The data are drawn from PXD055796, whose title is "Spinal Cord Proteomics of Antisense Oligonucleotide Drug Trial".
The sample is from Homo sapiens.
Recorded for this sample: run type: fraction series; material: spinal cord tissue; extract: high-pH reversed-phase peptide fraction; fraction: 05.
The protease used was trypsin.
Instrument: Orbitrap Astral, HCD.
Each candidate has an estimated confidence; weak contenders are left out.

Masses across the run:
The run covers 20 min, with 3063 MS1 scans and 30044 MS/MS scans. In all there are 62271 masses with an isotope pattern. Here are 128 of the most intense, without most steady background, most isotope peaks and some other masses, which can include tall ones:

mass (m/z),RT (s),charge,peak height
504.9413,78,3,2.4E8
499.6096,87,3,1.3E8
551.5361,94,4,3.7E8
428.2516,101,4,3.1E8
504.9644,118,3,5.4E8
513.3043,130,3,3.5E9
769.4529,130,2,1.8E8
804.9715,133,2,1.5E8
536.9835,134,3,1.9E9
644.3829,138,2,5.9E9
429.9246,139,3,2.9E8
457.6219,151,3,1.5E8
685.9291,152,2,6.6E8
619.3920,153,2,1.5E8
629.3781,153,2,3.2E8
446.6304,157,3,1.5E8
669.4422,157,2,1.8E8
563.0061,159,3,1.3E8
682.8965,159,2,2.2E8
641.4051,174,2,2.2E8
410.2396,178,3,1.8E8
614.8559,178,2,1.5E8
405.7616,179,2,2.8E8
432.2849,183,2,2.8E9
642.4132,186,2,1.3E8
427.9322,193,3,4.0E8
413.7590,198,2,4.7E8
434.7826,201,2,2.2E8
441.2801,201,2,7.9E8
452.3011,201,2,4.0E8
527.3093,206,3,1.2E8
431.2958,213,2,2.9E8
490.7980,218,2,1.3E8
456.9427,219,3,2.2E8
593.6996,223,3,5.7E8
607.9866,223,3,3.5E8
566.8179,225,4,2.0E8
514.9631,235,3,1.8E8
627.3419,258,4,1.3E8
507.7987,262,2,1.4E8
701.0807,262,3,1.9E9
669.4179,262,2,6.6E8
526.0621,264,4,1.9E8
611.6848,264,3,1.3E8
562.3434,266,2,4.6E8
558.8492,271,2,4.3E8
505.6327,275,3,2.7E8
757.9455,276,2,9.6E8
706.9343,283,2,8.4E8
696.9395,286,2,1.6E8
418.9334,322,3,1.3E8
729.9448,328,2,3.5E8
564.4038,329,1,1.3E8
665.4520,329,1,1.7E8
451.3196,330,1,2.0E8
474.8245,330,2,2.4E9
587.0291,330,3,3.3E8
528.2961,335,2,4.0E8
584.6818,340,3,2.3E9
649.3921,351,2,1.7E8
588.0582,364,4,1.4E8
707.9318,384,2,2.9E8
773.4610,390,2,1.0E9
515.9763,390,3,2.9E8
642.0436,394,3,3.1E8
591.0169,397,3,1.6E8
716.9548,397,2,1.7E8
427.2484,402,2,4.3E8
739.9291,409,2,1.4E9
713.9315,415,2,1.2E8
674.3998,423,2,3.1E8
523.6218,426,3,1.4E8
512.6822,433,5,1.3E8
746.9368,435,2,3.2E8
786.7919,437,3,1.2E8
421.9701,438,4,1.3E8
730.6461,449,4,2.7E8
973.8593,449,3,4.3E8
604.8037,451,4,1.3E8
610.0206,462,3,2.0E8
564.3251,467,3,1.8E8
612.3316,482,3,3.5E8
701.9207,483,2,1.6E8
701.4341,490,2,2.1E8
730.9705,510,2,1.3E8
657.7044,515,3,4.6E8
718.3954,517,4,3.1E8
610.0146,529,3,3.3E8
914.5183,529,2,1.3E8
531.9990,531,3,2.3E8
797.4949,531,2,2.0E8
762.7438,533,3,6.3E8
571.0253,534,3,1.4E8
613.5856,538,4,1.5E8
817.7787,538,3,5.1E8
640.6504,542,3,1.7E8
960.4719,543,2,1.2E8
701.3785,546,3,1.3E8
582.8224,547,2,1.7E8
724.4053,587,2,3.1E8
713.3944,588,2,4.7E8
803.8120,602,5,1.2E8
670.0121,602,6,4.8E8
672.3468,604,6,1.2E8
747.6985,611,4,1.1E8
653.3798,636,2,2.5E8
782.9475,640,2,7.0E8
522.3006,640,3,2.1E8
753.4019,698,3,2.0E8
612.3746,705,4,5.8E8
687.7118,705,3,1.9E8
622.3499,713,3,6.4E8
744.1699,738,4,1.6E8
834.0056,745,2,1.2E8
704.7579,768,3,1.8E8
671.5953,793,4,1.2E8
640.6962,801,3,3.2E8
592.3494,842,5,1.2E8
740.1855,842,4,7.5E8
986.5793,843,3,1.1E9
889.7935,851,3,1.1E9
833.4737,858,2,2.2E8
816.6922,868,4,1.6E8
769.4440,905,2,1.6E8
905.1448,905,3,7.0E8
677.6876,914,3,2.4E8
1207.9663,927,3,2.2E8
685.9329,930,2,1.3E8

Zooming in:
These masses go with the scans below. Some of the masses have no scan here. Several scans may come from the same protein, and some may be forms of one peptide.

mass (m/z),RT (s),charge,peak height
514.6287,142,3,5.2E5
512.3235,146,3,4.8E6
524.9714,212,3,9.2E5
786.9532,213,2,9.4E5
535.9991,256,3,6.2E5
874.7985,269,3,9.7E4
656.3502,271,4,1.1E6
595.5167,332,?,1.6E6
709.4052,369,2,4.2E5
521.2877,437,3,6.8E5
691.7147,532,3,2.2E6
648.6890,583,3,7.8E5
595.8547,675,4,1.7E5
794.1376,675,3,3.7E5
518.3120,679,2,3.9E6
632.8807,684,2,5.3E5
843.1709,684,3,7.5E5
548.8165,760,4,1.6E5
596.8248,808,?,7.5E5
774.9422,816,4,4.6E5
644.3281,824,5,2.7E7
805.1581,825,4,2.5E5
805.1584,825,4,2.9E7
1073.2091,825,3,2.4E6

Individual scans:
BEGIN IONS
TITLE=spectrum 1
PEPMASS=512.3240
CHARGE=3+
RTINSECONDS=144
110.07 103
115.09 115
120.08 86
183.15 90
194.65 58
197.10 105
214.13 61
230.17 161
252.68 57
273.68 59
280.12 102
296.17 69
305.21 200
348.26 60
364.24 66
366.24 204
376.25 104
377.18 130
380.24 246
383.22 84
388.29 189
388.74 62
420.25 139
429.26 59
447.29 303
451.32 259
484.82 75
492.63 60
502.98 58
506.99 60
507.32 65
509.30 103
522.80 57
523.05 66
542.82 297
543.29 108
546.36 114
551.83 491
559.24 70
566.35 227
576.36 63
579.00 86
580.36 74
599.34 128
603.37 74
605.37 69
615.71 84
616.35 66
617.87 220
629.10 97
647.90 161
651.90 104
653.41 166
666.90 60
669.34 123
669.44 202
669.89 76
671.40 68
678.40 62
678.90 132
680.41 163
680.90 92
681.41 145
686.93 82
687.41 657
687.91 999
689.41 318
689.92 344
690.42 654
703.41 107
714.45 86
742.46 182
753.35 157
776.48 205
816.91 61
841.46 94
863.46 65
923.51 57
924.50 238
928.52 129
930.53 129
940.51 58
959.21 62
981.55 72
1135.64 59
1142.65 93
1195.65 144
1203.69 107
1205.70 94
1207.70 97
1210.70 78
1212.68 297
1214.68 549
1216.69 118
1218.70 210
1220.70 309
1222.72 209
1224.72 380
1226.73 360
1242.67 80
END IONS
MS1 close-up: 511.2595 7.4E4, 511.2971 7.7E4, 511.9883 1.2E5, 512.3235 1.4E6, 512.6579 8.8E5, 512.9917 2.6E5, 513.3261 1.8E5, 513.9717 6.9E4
Putative peptide: [TMTpro]-AAVGRPLDK[TMTpro]
Match confidence: 0.99
Other contenders: n/a
Interpreted peaks:
b2 447.29
b8++ 542.82
y1 451.32
b5++ 380.24
y2 566.35
y4 776.48
intact tag 305.21
b5-NH3 742.46
b6-NH3++ 420.25
b3 546.36
b1 376.25
y8++ 580.36
b4 603.37
y4++ 388.74
a1 348.26

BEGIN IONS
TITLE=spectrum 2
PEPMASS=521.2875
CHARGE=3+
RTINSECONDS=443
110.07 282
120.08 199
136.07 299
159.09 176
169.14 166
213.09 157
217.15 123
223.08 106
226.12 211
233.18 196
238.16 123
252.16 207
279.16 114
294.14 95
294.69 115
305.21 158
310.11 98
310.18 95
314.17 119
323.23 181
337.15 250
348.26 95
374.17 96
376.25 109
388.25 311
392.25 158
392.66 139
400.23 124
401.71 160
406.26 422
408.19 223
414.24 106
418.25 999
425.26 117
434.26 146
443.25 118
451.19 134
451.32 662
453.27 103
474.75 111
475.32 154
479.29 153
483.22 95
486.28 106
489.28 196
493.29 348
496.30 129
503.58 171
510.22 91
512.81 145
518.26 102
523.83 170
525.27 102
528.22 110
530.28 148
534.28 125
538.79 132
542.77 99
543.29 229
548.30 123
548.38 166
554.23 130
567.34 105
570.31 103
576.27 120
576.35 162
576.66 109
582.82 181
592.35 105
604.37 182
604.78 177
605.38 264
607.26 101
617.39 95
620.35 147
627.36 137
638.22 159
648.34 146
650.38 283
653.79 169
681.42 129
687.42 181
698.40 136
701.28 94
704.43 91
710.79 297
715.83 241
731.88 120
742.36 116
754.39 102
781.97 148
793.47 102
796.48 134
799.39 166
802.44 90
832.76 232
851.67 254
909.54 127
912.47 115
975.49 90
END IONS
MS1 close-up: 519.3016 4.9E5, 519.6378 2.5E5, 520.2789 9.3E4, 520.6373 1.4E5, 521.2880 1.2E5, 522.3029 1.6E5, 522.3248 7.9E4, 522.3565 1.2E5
Putative peptide: [TMTpro]-TPFLGDMAHIR
Match confidence: 0.90
Other contenders: n/a
Interpreted peaks:
b1 406.26
b3 650.38
imm(H) 110.07
imm(F) 120.08
y7 799.39
intact tag 305.21
a2 475.32
y9++ 530.28
y4 496.30
y5++ 314.17
y3 425.26
y6 742.36
y8 912.47

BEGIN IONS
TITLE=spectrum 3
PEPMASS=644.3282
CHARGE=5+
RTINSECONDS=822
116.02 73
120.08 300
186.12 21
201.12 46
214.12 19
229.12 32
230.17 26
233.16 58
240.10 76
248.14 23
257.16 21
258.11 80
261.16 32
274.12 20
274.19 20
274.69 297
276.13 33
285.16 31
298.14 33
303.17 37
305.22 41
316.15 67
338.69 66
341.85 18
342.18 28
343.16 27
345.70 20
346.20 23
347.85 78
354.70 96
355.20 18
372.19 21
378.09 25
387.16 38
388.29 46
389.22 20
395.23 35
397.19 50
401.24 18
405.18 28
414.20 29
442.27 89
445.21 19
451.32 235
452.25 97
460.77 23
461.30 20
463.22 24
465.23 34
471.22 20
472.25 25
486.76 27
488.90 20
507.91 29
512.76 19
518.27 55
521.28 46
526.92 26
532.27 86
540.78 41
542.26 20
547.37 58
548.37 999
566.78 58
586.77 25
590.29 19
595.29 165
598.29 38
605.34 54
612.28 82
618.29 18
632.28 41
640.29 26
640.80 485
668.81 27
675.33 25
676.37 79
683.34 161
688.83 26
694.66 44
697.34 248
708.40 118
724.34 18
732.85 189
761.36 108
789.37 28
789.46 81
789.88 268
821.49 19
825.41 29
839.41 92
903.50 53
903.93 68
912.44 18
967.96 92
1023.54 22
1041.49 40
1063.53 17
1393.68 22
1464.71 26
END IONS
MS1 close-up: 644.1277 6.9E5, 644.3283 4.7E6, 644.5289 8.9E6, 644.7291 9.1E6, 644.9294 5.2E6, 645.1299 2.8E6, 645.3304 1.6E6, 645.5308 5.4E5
Putative peptide: [TMTpro]-HYALNC[Carbamidomethyl]C[Carbamidomethyl]GLAGGVEQFISDIC[Carbamidomethyl]PK[TMTpro]
Match confidence: 0.99
Other contenders: n/a
Interpreted peaks:
y2 548.37
b8++ 640.80
imm(F) 120.08
y2++ 274.69
b12++ 789.88
b9++ 697.34
y1 451.32
b10++ 732.85
y3 708.40
b11++ 761.36
b5++ 452.25
y3++ 354.70
b15++ 967.96
b13++ 839.41
b1 442.27
b6++ 532.27
b7++ 612.28
b4 789.46
int. EQ 258.11
b3 676.37
int. EQ-H2O 240.10
b14++ 903.93
int. ISD 316.15
b3++ 338.69
int. FI-CO 233.16
b2 605.34
b5 903.50
int. IS 201.12
intact tag 305.22
b8-NH3++ 632.28
b16++ 1041.49
int. EQF-H2O 387.16
b2++ 303.17
b4++ 395.23
int. QF 276.13
int. ISD-H2O 298.14
int. VE 229.12
int. FI 261.16
int. AGGV 285.16
int. GVEQ 414.20
int. EQF 405.18
int. GGVE 343.16
b10 1464.71
b9-NH3++ 688.83
int. C[Carbamidomethyl]C[Carbamidomethyl]G 378.09
int. FISD 463.22
int. QF-CO 248.14
y3-NH3++ 346.20
y6 1023.54
b9 1393.68
int. QFI 389.22
int. IC[Carbamidomethyl] 274.12
y4 821.49
int. GGV 214.12
b10-NH3++ 724.34
b6 1063.53

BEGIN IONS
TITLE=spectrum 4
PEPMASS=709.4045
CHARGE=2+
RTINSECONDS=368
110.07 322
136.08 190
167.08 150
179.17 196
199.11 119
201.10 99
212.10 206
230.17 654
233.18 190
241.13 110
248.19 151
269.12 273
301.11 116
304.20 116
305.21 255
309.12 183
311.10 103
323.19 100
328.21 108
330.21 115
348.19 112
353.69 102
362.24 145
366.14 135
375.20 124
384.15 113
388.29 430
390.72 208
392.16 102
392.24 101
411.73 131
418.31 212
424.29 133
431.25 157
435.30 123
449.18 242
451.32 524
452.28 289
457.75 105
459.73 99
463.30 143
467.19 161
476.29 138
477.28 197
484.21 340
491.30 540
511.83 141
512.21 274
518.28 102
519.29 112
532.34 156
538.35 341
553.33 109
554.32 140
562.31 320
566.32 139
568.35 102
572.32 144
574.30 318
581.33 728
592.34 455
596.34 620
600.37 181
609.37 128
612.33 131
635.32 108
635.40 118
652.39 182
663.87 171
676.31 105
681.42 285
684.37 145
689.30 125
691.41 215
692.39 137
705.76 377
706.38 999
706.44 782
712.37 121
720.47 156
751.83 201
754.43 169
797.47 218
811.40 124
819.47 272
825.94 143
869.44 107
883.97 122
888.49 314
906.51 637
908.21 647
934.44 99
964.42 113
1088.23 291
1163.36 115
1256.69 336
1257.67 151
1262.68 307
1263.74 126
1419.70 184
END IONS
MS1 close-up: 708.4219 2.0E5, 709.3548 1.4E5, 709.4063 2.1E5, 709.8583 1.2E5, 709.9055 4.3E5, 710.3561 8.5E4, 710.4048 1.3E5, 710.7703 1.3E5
Putative peptide: [TMTpro]-FEMPASK[TMTpro]
Match confidence: 0.90
Other contenders: n/a
Interpreted peaks:
y4 706.44
b2 581.33
y1 451.32
y2 538.35
b1 452.28
y5-H2O 819.47
intact tag 305.21
a3 684.37
a1 424.29
b3 712.37
a2 553.33

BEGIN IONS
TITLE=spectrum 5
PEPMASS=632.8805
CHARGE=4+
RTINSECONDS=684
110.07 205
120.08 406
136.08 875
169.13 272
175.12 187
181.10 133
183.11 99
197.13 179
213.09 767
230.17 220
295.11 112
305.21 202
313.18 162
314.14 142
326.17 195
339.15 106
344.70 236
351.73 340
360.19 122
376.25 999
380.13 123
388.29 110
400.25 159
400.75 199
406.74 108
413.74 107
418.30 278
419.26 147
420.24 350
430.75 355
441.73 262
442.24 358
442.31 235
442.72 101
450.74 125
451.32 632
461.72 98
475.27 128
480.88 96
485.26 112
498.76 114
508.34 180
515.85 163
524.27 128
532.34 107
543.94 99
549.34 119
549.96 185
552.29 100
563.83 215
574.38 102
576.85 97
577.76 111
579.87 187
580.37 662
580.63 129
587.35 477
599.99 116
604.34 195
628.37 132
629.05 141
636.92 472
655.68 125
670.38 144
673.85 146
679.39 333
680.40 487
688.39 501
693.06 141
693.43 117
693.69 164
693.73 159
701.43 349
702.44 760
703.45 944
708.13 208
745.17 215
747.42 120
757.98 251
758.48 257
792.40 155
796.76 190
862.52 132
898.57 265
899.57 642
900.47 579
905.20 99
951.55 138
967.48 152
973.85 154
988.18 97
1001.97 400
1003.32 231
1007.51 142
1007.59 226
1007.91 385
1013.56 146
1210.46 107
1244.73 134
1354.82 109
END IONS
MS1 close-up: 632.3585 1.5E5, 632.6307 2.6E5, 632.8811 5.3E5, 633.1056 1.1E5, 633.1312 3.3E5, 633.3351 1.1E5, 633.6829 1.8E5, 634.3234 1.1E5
Putative peptide: [TMTpro]-APNTPDILEIEFK[TMTpro]K[TMTpro] via the M+1 peak
Match confidence: 0.99
Other contenders: n/a
Interpreted peaks:
b1 376.25
y4++ 580.37
y1 451.32
b6 900.47
b4 688.39
b3 587.35
y5++ 636.92
imm(F) 120.08
y6++ 701.43
y7++ 13C 758.48
y7++ 757.98
y2++ 442.31
intact tag 305.21
int. PDI 326.17
y3++ 515.85
b7 1013.56
b4-H2O 670.38
int. TPD 314.14
precursor-NH3++++ 628.37
int. LEIE 485.26

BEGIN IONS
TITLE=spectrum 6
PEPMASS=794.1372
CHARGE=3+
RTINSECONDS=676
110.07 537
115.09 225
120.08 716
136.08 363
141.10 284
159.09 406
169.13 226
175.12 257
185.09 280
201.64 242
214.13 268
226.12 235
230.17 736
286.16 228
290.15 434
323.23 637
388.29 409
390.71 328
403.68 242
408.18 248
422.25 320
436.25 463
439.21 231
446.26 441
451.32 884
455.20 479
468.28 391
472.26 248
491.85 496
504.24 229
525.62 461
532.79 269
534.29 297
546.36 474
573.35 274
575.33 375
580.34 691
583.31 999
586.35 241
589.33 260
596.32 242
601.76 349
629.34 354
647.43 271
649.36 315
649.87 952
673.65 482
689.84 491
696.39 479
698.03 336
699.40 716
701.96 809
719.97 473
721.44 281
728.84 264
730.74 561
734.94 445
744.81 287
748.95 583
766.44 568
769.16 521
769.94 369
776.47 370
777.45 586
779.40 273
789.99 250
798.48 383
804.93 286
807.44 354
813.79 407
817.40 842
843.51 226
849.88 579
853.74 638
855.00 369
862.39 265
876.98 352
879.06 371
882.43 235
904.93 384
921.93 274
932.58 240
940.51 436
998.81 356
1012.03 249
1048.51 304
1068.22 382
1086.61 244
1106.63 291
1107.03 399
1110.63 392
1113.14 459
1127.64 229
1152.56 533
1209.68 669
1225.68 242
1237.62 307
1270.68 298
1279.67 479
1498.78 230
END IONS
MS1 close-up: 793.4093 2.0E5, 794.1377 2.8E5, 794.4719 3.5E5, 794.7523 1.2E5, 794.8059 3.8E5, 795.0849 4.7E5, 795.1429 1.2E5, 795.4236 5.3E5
Putative peptide: [TMTpro]-YDLPFITDEVK[TMTpro]K[TMTpro]
Match confidence: 0.90
Other contenders: n/a
Interpreted peaks:
b2 583.31
y1 451.32
imm(F) 120.08
y3++ 491.85
b3 696.39
b5 940.51
b1 468.28
imm(Y) 136.08

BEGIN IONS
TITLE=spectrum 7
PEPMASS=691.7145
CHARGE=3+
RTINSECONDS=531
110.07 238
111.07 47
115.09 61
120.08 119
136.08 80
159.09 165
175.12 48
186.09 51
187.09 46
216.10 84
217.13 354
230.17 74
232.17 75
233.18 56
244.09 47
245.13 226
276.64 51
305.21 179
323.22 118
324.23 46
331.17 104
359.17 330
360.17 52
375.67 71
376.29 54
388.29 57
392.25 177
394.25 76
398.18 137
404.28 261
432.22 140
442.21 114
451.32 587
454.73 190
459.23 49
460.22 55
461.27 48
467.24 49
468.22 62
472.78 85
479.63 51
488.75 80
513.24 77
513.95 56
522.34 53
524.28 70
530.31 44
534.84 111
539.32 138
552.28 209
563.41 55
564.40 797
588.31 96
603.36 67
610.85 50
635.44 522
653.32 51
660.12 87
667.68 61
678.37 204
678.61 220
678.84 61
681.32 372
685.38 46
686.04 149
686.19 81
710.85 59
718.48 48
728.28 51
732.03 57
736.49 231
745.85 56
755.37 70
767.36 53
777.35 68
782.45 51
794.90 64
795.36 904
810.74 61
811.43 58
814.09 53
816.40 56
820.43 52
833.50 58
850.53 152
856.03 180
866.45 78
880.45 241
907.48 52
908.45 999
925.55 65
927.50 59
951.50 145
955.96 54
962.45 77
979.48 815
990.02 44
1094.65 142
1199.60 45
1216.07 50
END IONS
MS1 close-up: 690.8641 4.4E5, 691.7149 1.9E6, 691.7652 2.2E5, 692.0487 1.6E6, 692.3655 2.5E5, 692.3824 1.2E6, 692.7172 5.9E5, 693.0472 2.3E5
Putative peptide: [TMTpro]-SC[Carbamidomethyl]ENLAPFNTALK[TMTpro]
Match confidence: 0.99
Other contenders: n/a
Interpreted peaks:
b5 908.45
b4 795.36
b6 979.48
y2 564.40
y1 451.32
y3 635.44
b3 681.32
int. PF-CO 217.13
int. PFN 359.17
a5 880.45
y4 736.49
int. PF 245.13
b2 552.28
intact tag 305.21
b1 392.25
y5 850.53
precursor-NH3+++ 686.04
y7 1094.65
y7-NH3++ 539.32
imm(F) 120.08
int. NT 216.10
b6-NH3 962.45
a2 524.28
b4-H2O 777.35
y5-NH3 833.50
int. PFNT 460.22
a4 767.36
a3 653.32
y4-H2O 718.48
int. EN 244.09

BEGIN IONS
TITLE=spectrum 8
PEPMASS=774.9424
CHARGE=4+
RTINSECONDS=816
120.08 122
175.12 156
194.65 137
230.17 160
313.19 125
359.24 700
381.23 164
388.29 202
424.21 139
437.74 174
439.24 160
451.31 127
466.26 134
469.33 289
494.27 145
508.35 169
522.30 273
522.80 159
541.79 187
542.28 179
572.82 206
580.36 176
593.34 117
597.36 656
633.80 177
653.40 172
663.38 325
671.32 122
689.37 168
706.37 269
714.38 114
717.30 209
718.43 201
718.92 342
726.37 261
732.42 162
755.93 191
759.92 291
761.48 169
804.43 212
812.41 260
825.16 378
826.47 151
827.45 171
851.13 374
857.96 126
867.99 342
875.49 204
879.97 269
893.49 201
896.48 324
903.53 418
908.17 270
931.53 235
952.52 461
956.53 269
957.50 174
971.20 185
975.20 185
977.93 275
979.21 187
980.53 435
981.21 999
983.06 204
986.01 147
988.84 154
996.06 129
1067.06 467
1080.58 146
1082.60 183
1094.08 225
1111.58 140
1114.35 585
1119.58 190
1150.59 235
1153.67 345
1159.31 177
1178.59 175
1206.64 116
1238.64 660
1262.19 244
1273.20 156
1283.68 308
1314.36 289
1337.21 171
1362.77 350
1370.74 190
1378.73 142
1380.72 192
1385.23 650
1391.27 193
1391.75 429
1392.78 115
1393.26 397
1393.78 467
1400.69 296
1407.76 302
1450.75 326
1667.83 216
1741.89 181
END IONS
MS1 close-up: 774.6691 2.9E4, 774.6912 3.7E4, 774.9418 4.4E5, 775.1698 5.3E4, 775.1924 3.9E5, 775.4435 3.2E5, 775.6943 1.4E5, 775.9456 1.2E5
Putative peptide: [TMTpro]-NK[TMTpro]LNDLEDALQQAK[TMTpro]EDLAR
Match confidence: 0.90
Other contenders: n/a
Interpreted peaks:
y3 359.24
b5++ 597.36
y16++ 1067.06
y14++ 952.52
y9 1362.77
b7++ 13C 718.92
b10++ 867.99
b7++ 718.43
y18+++ 893.49
y1 175.12
b12++ 996.06

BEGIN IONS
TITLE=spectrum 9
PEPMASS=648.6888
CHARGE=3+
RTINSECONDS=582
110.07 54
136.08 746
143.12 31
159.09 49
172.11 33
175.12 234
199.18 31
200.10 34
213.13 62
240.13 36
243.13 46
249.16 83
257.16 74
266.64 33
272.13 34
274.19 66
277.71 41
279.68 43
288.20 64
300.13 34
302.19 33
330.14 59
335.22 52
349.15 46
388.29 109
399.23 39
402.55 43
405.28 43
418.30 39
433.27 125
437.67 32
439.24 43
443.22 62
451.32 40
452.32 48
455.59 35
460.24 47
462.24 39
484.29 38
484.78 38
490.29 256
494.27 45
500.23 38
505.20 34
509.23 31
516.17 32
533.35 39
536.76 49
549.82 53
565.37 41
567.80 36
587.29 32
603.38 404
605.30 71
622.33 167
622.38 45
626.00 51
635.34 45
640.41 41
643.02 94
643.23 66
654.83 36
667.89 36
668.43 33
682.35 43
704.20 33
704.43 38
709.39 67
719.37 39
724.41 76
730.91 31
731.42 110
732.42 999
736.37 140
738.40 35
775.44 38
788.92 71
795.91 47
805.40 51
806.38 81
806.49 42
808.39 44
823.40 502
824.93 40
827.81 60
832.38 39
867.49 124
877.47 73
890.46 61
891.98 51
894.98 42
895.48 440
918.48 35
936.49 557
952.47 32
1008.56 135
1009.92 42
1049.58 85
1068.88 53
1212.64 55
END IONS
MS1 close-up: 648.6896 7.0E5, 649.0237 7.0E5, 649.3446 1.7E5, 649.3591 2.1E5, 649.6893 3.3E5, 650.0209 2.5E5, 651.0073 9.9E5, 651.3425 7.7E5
Putative peptide: [TMTpro]-QGIEYILSNQGYVR
Match confidence: 0.99
Other contenders: n/a
Interpreted peaks:
b4 732.42
imm(Y) 136.08
y8 936.49
y7 823.40
b5 895.48
b3 603.38
b2 490.29
y1 175.12
y5 622.33
y6 736.37
b6 1008.56
b1 433.27
a5 867.49
precursor-NH3+++ 643.02
y9 1049.58
y7-NH3 806.38
y2-NH3 257.16
b5-H2O 877.47
y5-NH3 605.30
y2 274.19
int. LSNQ 443.22
int. SNQ 330.14
y10 1212.64
y7-H2O 805.40
y8-NH3++ 460.24
int. QGY 349.15
int. IE 243.13
y4 494.27
y12-NH3++ 719.37
a4 704.43
y8-H2O 918.48
int. NQG 300.13

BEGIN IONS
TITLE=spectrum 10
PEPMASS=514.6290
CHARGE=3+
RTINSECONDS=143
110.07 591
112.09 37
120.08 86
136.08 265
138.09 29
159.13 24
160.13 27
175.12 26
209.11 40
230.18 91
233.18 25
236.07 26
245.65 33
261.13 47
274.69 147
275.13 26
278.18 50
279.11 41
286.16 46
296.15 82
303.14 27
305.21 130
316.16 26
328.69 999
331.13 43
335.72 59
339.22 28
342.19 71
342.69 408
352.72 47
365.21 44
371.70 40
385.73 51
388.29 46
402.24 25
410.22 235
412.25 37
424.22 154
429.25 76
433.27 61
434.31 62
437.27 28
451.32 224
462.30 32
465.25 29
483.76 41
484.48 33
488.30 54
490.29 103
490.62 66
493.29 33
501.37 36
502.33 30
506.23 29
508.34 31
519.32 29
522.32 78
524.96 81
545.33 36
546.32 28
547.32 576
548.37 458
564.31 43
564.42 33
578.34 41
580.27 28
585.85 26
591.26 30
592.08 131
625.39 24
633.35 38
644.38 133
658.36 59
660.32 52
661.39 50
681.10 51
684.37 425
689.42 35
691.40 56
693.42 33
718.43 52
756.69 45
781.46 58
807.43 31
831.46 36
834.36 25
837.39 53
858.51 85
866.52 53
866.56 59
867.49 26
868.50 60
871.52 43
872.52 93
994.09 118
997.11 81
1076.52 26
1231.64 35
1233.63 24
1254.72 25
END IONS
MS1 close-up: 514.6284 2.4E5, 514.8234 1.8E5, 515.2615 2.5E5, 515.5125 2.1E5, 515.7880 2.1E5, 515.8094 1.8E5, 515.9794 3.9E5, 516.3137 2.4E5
Putative peptide: [TMTpro]-QGGHYFPK[TMTpro]
Match confidence: 0.99
Other contenders: n/a
Interpreted peaks:
imm(H) 110.07
b3 547.32
y2 548.37
b4 684.37
b4++ 342.69
imm(Y) 136.08
y1 451.32
b5++ 424.22
y2++ 274.69
intact tag 305.21
b2 490.29
imm(F) 120.08
y4 858.51
b1 433.27
a2 462.30
a3 519.32

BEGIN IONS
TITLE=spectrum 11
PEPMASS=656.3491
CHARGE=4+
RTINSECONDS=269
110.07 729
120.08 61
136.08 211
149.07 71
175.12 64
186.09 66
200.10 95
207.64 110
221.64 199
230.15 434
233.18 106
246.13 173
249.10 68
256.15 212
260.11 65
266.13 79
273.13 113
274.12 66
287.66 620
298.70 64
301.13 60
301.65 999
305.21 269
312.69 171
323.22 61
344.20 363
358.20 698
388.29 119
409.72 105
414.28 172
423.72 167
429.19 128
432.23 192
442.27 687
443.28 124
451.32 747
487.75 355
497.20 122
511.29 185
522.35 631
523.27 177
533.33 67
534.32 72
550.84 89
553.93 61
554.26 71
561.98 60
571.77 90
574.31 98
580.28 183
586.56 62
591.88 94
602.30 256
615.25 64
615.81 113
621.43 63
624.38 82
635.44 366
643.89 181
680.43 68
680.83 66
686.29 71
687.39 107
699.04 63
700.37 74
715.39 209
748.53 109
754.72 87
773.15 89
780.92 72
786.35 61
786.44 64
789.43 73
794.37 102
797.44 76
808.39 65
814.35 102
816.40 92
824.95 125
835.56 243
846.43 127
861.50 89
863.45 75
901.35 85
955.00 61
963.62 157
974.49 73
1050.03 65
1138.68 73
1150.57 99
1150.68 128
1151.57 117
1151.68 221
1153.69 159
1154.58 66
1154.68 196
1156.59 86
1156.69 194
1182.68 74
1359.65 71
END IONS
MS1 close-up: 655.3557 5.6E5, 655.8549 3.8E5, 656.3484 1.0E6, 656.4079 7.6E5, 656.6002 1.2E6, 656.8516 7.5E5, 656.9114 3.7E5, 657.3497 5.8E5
Putative peptide: [TMTpro]-HC[Carbamidomethyl]IMQANAEYHQSILAK[TMTpro]
Match confidence: 0.99
Other contenders: n/a
Interpreted peaks:
b2++ 301.65
y1 451.32
imm(H) 110.07
b3++ 358.20
b1 442.27
y2 522.35
y3 635.44
b5++ 487.75
intact tag 305.21
b2 602.30
y5 835.56
imm(Y) 136.08
b3 715.39
b1++ 221.64
b7++ 580.28
b6++ 523.27
int. C[Carbamidomethyl]I-CO 246.13
a1 414.28
b4++ 423.72
y6 963.62
int. YHQ 429.19
b4 846.43
y12++ 824.95
b8++ 615.81
int. YH-CO 273.13
y4 748.53
a3 687.39
a2 574.31
int. QA 200.10
b7-NH3++ 571.77
y7++ 550.84
int. HQ 266.13
y11++ 789.43
b5 974.49
y11-NH3++ 780.92
b9 1359.65
int. AN 186.09
int. C[Carbamidomethyl]I 274.12
int. MQ 260.11
b11+++ 553.93
int. YH 301.13

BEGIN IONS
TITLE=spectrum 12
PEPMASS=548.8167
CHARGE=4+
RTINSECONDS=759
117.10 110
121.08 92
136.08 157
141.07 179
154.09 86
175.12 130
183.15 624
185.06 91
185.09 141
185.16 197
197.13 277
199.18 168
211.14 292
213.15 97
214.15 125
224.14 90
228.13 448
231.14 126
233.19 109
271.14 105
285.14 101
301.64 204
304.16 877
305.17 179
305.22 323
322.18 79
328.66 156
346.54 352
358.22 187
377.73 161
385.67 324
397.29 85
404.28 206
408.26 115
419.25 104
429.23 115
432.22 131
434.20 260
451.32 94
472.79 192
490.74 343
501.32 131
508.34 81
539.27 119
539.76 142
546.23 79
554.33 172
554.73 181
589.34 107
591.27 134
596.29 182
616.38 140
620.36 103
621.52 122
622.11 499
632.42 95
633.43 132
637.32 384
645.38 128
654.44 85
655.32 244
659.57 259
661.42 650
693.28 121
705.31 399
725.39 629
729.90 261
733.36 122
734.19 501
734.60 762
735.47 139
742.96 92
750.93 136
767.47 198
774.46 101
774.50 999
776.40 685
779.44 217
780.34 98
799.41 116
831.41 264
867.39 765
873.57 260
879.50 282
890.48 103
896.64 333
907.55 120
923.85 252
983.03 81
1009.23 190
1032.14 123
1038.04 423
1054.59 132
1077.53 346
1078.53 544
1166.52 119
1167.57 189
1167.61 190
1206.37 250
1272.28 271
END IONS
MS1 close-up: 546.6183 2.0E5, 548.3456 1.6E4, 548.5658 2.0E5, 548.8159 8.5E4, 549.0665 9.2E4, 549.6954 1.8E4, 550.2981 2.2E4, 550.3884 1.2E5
Putative peptide: [TMTpro]-VSGILVQLPLPDHVDER via the M+1 peak
Match confidence: 0.99
Other contenders: n/a
Interpreted peaks:
b5 774.50
y2 304.16
y7 867.39
b4 661.42
y9 13C 1078.53
y9 1077.53
y8++ 490.74
y6++ 385.67
b6 873.57
y7++ 434.20
y5 655.32
b1 404.28
y1 175.12
int. PDHVDE 693.28
y9++ 539.27

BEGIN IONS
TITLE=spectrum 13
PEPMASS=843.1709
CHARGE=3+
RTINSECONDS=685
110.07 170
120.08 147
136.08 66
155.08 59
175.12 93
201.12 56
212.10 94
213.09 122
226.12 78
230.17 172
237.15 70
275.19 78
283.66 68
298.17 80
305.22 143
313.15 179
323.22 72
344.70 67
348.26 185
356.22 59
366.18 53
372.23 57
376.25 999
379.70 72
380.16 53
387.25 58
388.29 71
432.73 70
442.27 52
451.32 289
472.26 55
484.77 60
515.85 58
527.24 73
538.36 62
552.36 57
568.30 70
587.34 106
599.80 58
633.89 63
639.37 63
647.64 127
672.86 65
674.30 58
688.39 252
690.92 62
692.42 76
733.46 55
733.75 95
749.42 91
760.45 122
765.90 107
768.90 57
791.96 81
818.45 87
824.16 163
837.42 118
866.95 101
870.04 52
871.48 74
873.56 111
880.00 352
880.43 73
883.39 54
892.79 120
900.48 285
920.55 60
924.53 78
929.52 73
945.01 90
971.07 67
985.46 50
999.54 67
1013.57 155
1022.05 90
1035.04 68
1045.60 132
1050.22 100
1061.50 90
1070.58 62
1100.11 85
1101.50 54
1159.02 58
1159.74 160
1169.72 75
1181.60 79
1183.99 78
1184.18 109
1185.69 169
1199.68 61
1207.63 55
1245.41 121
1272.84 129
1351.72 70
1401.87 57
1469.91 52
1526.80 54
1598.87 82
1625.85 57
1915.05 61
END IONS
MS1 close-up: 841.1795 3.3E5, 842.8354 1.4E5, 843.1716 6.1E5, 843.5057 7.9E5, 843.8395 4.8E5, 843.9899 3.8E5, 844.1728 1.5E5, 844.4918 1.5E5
Putative peptide: [TMTpro]-APNTPDILEIEFK[TMTpro]K[TMTpro]
Match confidence: 0.99
Other contenders: n/a
Interpreted peaks:
b1 376.25
y1 451.32
b6 900.48
b4 688.39
a1 348.26
int. PNT 313.15
y4 1159.74
b7 1013.57
imm(F) 120.08
intact tag 305.22
y5 1272.84
b3 587.34
y6-H2O++ 692.42
b10-NH3 1351.72
int. PDILE 568.30
y11++ 971.07
y10++ 920.55
int. ILE 356.22
y3++ 515.85
y6 1401.87

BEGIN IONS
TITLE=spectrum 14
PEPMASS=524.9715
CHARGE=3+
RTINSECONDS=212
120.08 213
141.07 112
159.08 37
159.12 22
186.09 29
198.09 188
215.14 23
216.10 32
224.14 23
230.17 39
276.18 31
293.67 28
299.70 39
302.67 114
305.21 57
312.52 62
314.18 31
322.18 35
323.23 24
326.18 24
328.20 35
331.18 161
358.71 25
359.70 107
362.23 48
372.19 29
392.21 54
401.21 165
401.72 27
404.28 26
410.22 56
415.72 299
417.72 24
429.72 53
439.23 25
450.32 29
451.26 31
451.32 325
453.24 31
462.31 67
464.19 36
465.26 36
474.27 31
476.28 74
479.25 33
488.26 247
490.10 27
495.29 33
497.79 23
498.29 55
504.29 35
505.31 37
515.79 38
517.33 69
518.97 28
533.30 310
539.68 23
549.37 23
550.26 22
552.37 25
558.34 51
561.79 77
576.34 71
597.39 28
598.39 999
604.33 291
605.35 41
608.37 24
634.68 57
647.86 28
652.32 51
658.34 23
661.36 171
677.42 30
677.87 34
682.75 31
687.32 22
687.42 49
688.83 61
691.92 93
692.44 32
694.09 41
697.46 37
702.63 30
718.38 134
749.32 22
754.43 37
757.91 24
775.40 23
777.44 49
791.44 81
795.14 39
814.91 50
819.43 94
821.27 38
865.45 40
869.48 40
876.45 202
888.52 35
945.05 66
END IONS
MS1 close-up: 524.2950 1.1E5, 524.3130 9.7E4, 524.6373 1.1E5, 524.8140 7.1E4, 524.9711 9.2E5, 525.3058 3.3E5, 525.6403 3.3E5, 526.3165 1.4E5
Putative peptide: [TMTpro]-GGGGAGGTGVFK[TMTpro]
Match confidence: 0.99
Other contenders: n/a
Interpreted peaks:
y2 598.39
y1 451.32
b4 533.30
b5 604.33
imm(F) 120.08
b9 876.45
int. GGT-H2O 198.09
b6 661.36
b7 718.38
int. GT-H2O 141.07
b8 819.43
a8 791.44
b3 476.28
a5 576.34
intact tag 305.21
b1 362.23
y2++ 299.70
int. GT 159.08
y3 697.46
a4 505.31
int. GGT 216.10
int. GGA 186.09
precursor-H2O+++ 518.97

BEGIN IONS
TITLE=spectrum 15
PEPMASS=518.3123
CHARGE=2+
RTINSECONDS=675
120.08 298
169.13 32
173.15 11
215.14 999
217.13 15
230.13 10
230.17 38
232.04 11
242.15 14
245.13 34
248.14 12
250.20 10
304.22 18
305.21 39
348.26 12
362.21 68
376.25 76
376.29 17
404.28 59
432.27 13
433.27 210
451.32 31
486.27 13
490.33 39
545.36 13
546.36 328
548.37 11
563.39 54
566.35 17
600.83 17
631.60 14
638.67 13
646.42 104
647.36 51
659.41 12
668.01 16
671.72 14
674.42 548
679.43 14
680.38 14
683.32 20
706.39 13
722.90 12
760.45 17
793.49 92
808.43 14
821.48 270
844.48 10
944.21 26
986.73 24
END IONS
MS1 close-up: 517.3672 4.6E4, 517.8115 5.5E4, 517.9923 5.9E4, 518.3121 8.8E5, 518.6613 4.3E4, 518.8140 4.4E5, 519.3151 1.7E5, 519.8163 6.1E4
Putative peptide: [TMTpro]-AGLQFPV
Match confidence: 0.90
Other contenders: n/a
Interpreted peaks:
y2 215.14
b4 674.42
b3 546.36
imm(F) 120.08
b5 821.48
b2 433.27
a4 646.42
a5 793.49
b1 376.25
y3 362.21
intact tag 305.21
int. FP 245.13
int. FP-CO 217.13
int. LQ 242.15
int. LQFP 486.27
a1 348.26

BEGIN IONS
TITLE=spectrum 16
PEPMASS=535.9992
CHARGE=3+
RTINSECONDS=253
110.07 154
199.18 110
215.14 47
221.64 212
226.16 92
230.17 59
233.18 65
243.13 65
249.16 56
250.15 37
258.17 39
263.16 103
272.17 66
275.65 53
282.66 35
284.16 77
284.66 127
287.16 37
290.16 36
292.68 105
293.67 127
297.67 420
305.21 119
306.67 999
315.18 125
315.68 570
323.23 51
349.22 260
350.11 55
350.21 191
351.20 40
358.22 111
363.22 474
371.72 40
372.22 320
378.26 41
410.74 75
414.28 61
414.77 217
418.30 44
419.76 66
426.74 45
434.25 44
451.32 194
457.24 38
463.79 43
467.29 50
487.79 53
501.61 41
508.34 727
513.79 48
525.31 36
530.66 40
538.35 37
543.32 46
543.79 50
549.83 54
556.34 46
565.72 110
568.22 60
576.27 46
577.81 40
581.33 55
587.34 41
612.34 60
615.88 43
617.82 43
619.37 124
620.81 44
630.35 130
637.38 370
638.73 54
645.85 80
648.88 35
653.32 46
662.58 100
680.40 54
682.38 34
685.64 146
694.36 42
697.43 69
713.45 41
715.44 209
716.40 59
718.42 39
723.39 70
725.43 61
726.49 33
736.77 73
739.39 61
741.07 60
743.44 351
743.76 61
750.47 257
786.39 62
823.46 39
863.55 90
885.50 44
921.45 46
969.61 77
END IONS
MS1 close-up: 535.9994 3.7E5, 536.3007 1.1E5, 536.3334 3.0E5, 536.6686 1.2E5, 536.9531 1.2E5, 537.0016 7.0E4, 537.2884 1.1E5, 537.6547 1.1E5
Putative peptide: [TMTpro]-HTSLILEGK[TMTpro]
Match confidence: 0.99
Other contenders: n/a
Interpreted peaks:
b3-H2O++ 306.67
y2 508.34
b3++ 315.68
b4-H2O++ 363.22
y3 637.38
b4 743.44
b4++ 372.22
y4 750.47
b1++ 221.64
a4 715.44
y1 451.32
imm(H) 110.07
b3 630.35
y3-H2O 619.37
intact tag 305.21
b2-H2O++ 263.16
y1++ 226.16
y5 863.55
b6 969.61
b5-H2O++ 419.76
b2++ 272.17
int. LE 243.13
b4-H2O 725.43
a1 414.28
b3-H2O 612.34
b7++ 549.83
int. LE-CO 215.14
b2 543.32
b2-H2O 525.31

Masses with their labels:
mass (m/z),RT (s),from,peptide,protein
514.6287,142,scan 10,[TMTpro]-QGGHYFPK[TMTpro],GATM
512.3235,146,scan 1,[TMTpro]-AAVGRPLDK[TMTpro],PDCD6IP
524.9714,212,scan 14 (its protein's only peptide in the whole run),[TMTpro]-GGGGAGGTGVFK[TMTpro],DOCK10 (rests on one peptide)
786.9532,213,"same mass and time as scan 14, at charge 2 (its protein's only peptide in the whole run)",[TMTpro]-GGGGAGGTGVFK[TMTpro],DOCK10 (rests on one peptide)
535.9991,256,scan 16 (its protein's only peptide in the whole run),[TMTpro]-HTSLILEGK[TMTpro],DAO (rests on one peptide)
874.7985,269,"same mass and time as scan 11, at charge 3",[TMTpro]-HC[Carbamidomethyl]IMQANAEYHQSILAK[TMTpro],PDCD6IP
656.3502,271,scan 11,[TMTpro]-HC[Carbamidomethyl]IMQANAEYHQSILAK[TMTpro],PDCD6IP
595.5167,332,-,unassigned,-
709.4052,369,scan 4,[TMTpro]-FEMPASK[TMTpro],MTTP
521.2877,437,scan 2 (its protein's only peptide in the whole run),[TMTpro]-TPFLGDMAHIR,NT5DC2 (rests on one peptide)
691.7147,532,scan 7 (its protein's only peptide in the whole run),[TMTpro]-SC[Carbamidomethyl]ENLAPFNTALK[TMTpro],AIMP2 (rests on one peptide)
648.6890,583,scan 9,[TMTpro]-QGIEYILSNQGYVR,INF2
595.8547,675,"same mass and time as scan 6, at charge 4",[TMTpro]-YDLPFITDEVK[TMTpro]K[TMTpro],MTTP
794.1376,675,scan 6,[TMTpro]-YDLPFITDEVK[TMTpro]K[TMTpro],MTTP
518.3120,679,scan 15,[TMTpro]-AGLQFPV,H2AC1 (or a close relative)
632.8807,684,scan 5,[TMTpro]-APNTPDILEIEFK[TMTpro]K[TMTpro] via the M+1 peak,ASS1
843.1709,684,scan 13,[TMTpro]-APNTPDILEIEFK[TMTpro]K[TMTpro],ASS1
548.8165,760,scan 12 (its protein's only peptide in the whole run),[TMTpro]-VSGILVQLPLPDHVDER via the M+1 peak,MTHFD2L (rests on one peptide)
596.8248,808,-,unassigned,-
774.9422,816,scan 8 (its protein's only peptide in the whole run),[TMTpro]-NK[TMTpro]LNDLEDALQQAK[TMTpro]EDLAR,"KRT1 (or a close relative), a contaminant (rests on one peptide)"
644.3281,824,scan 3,[TMTpro]-HYALNC[Carbamidomethyl]C[Carbamidomethyl]GLAGGVEQFISDIC[Carbamidomethyl]PK[TMTpro],CD9
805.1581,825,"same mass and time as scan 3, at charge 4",[TMTpro]-HYALNC[Carbamidomethyl]C[Carbamidomethyl]GLAGGVEQFISDIC[Carbamidomethyl]PK[TMTpro],CD9
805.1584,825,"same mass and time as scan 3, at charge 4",[TMTpro]-HYALNC[Carbamidomethyl]C[Carbamidomethyl]GLAGGVEQFISDIC[Carbamidomethyl]PK[TMTpro],CD9
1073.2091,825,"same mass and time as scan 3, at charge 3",[TMTpro]-HYALNC[Carbamidomethyl]C[Carbamidomethyl]GLAGGVEQFISDIC[Carbamidomethyl]PK[TMTpro],CD9

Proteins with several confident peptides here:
- Scans 1 and 11: 2 peptides of Programmed cell death 6-interacting protein (PDCD6IP, Q8WUM4). These scans cover residues 52-60 and 249-265 of its 868 residues.
- Scans 4 and 6: 2 peptides of Microsomal triglyceride transfer protein large subunit (MTTP, P55157). These scans cover residues 511-522 and 585-591 of its 894 residues.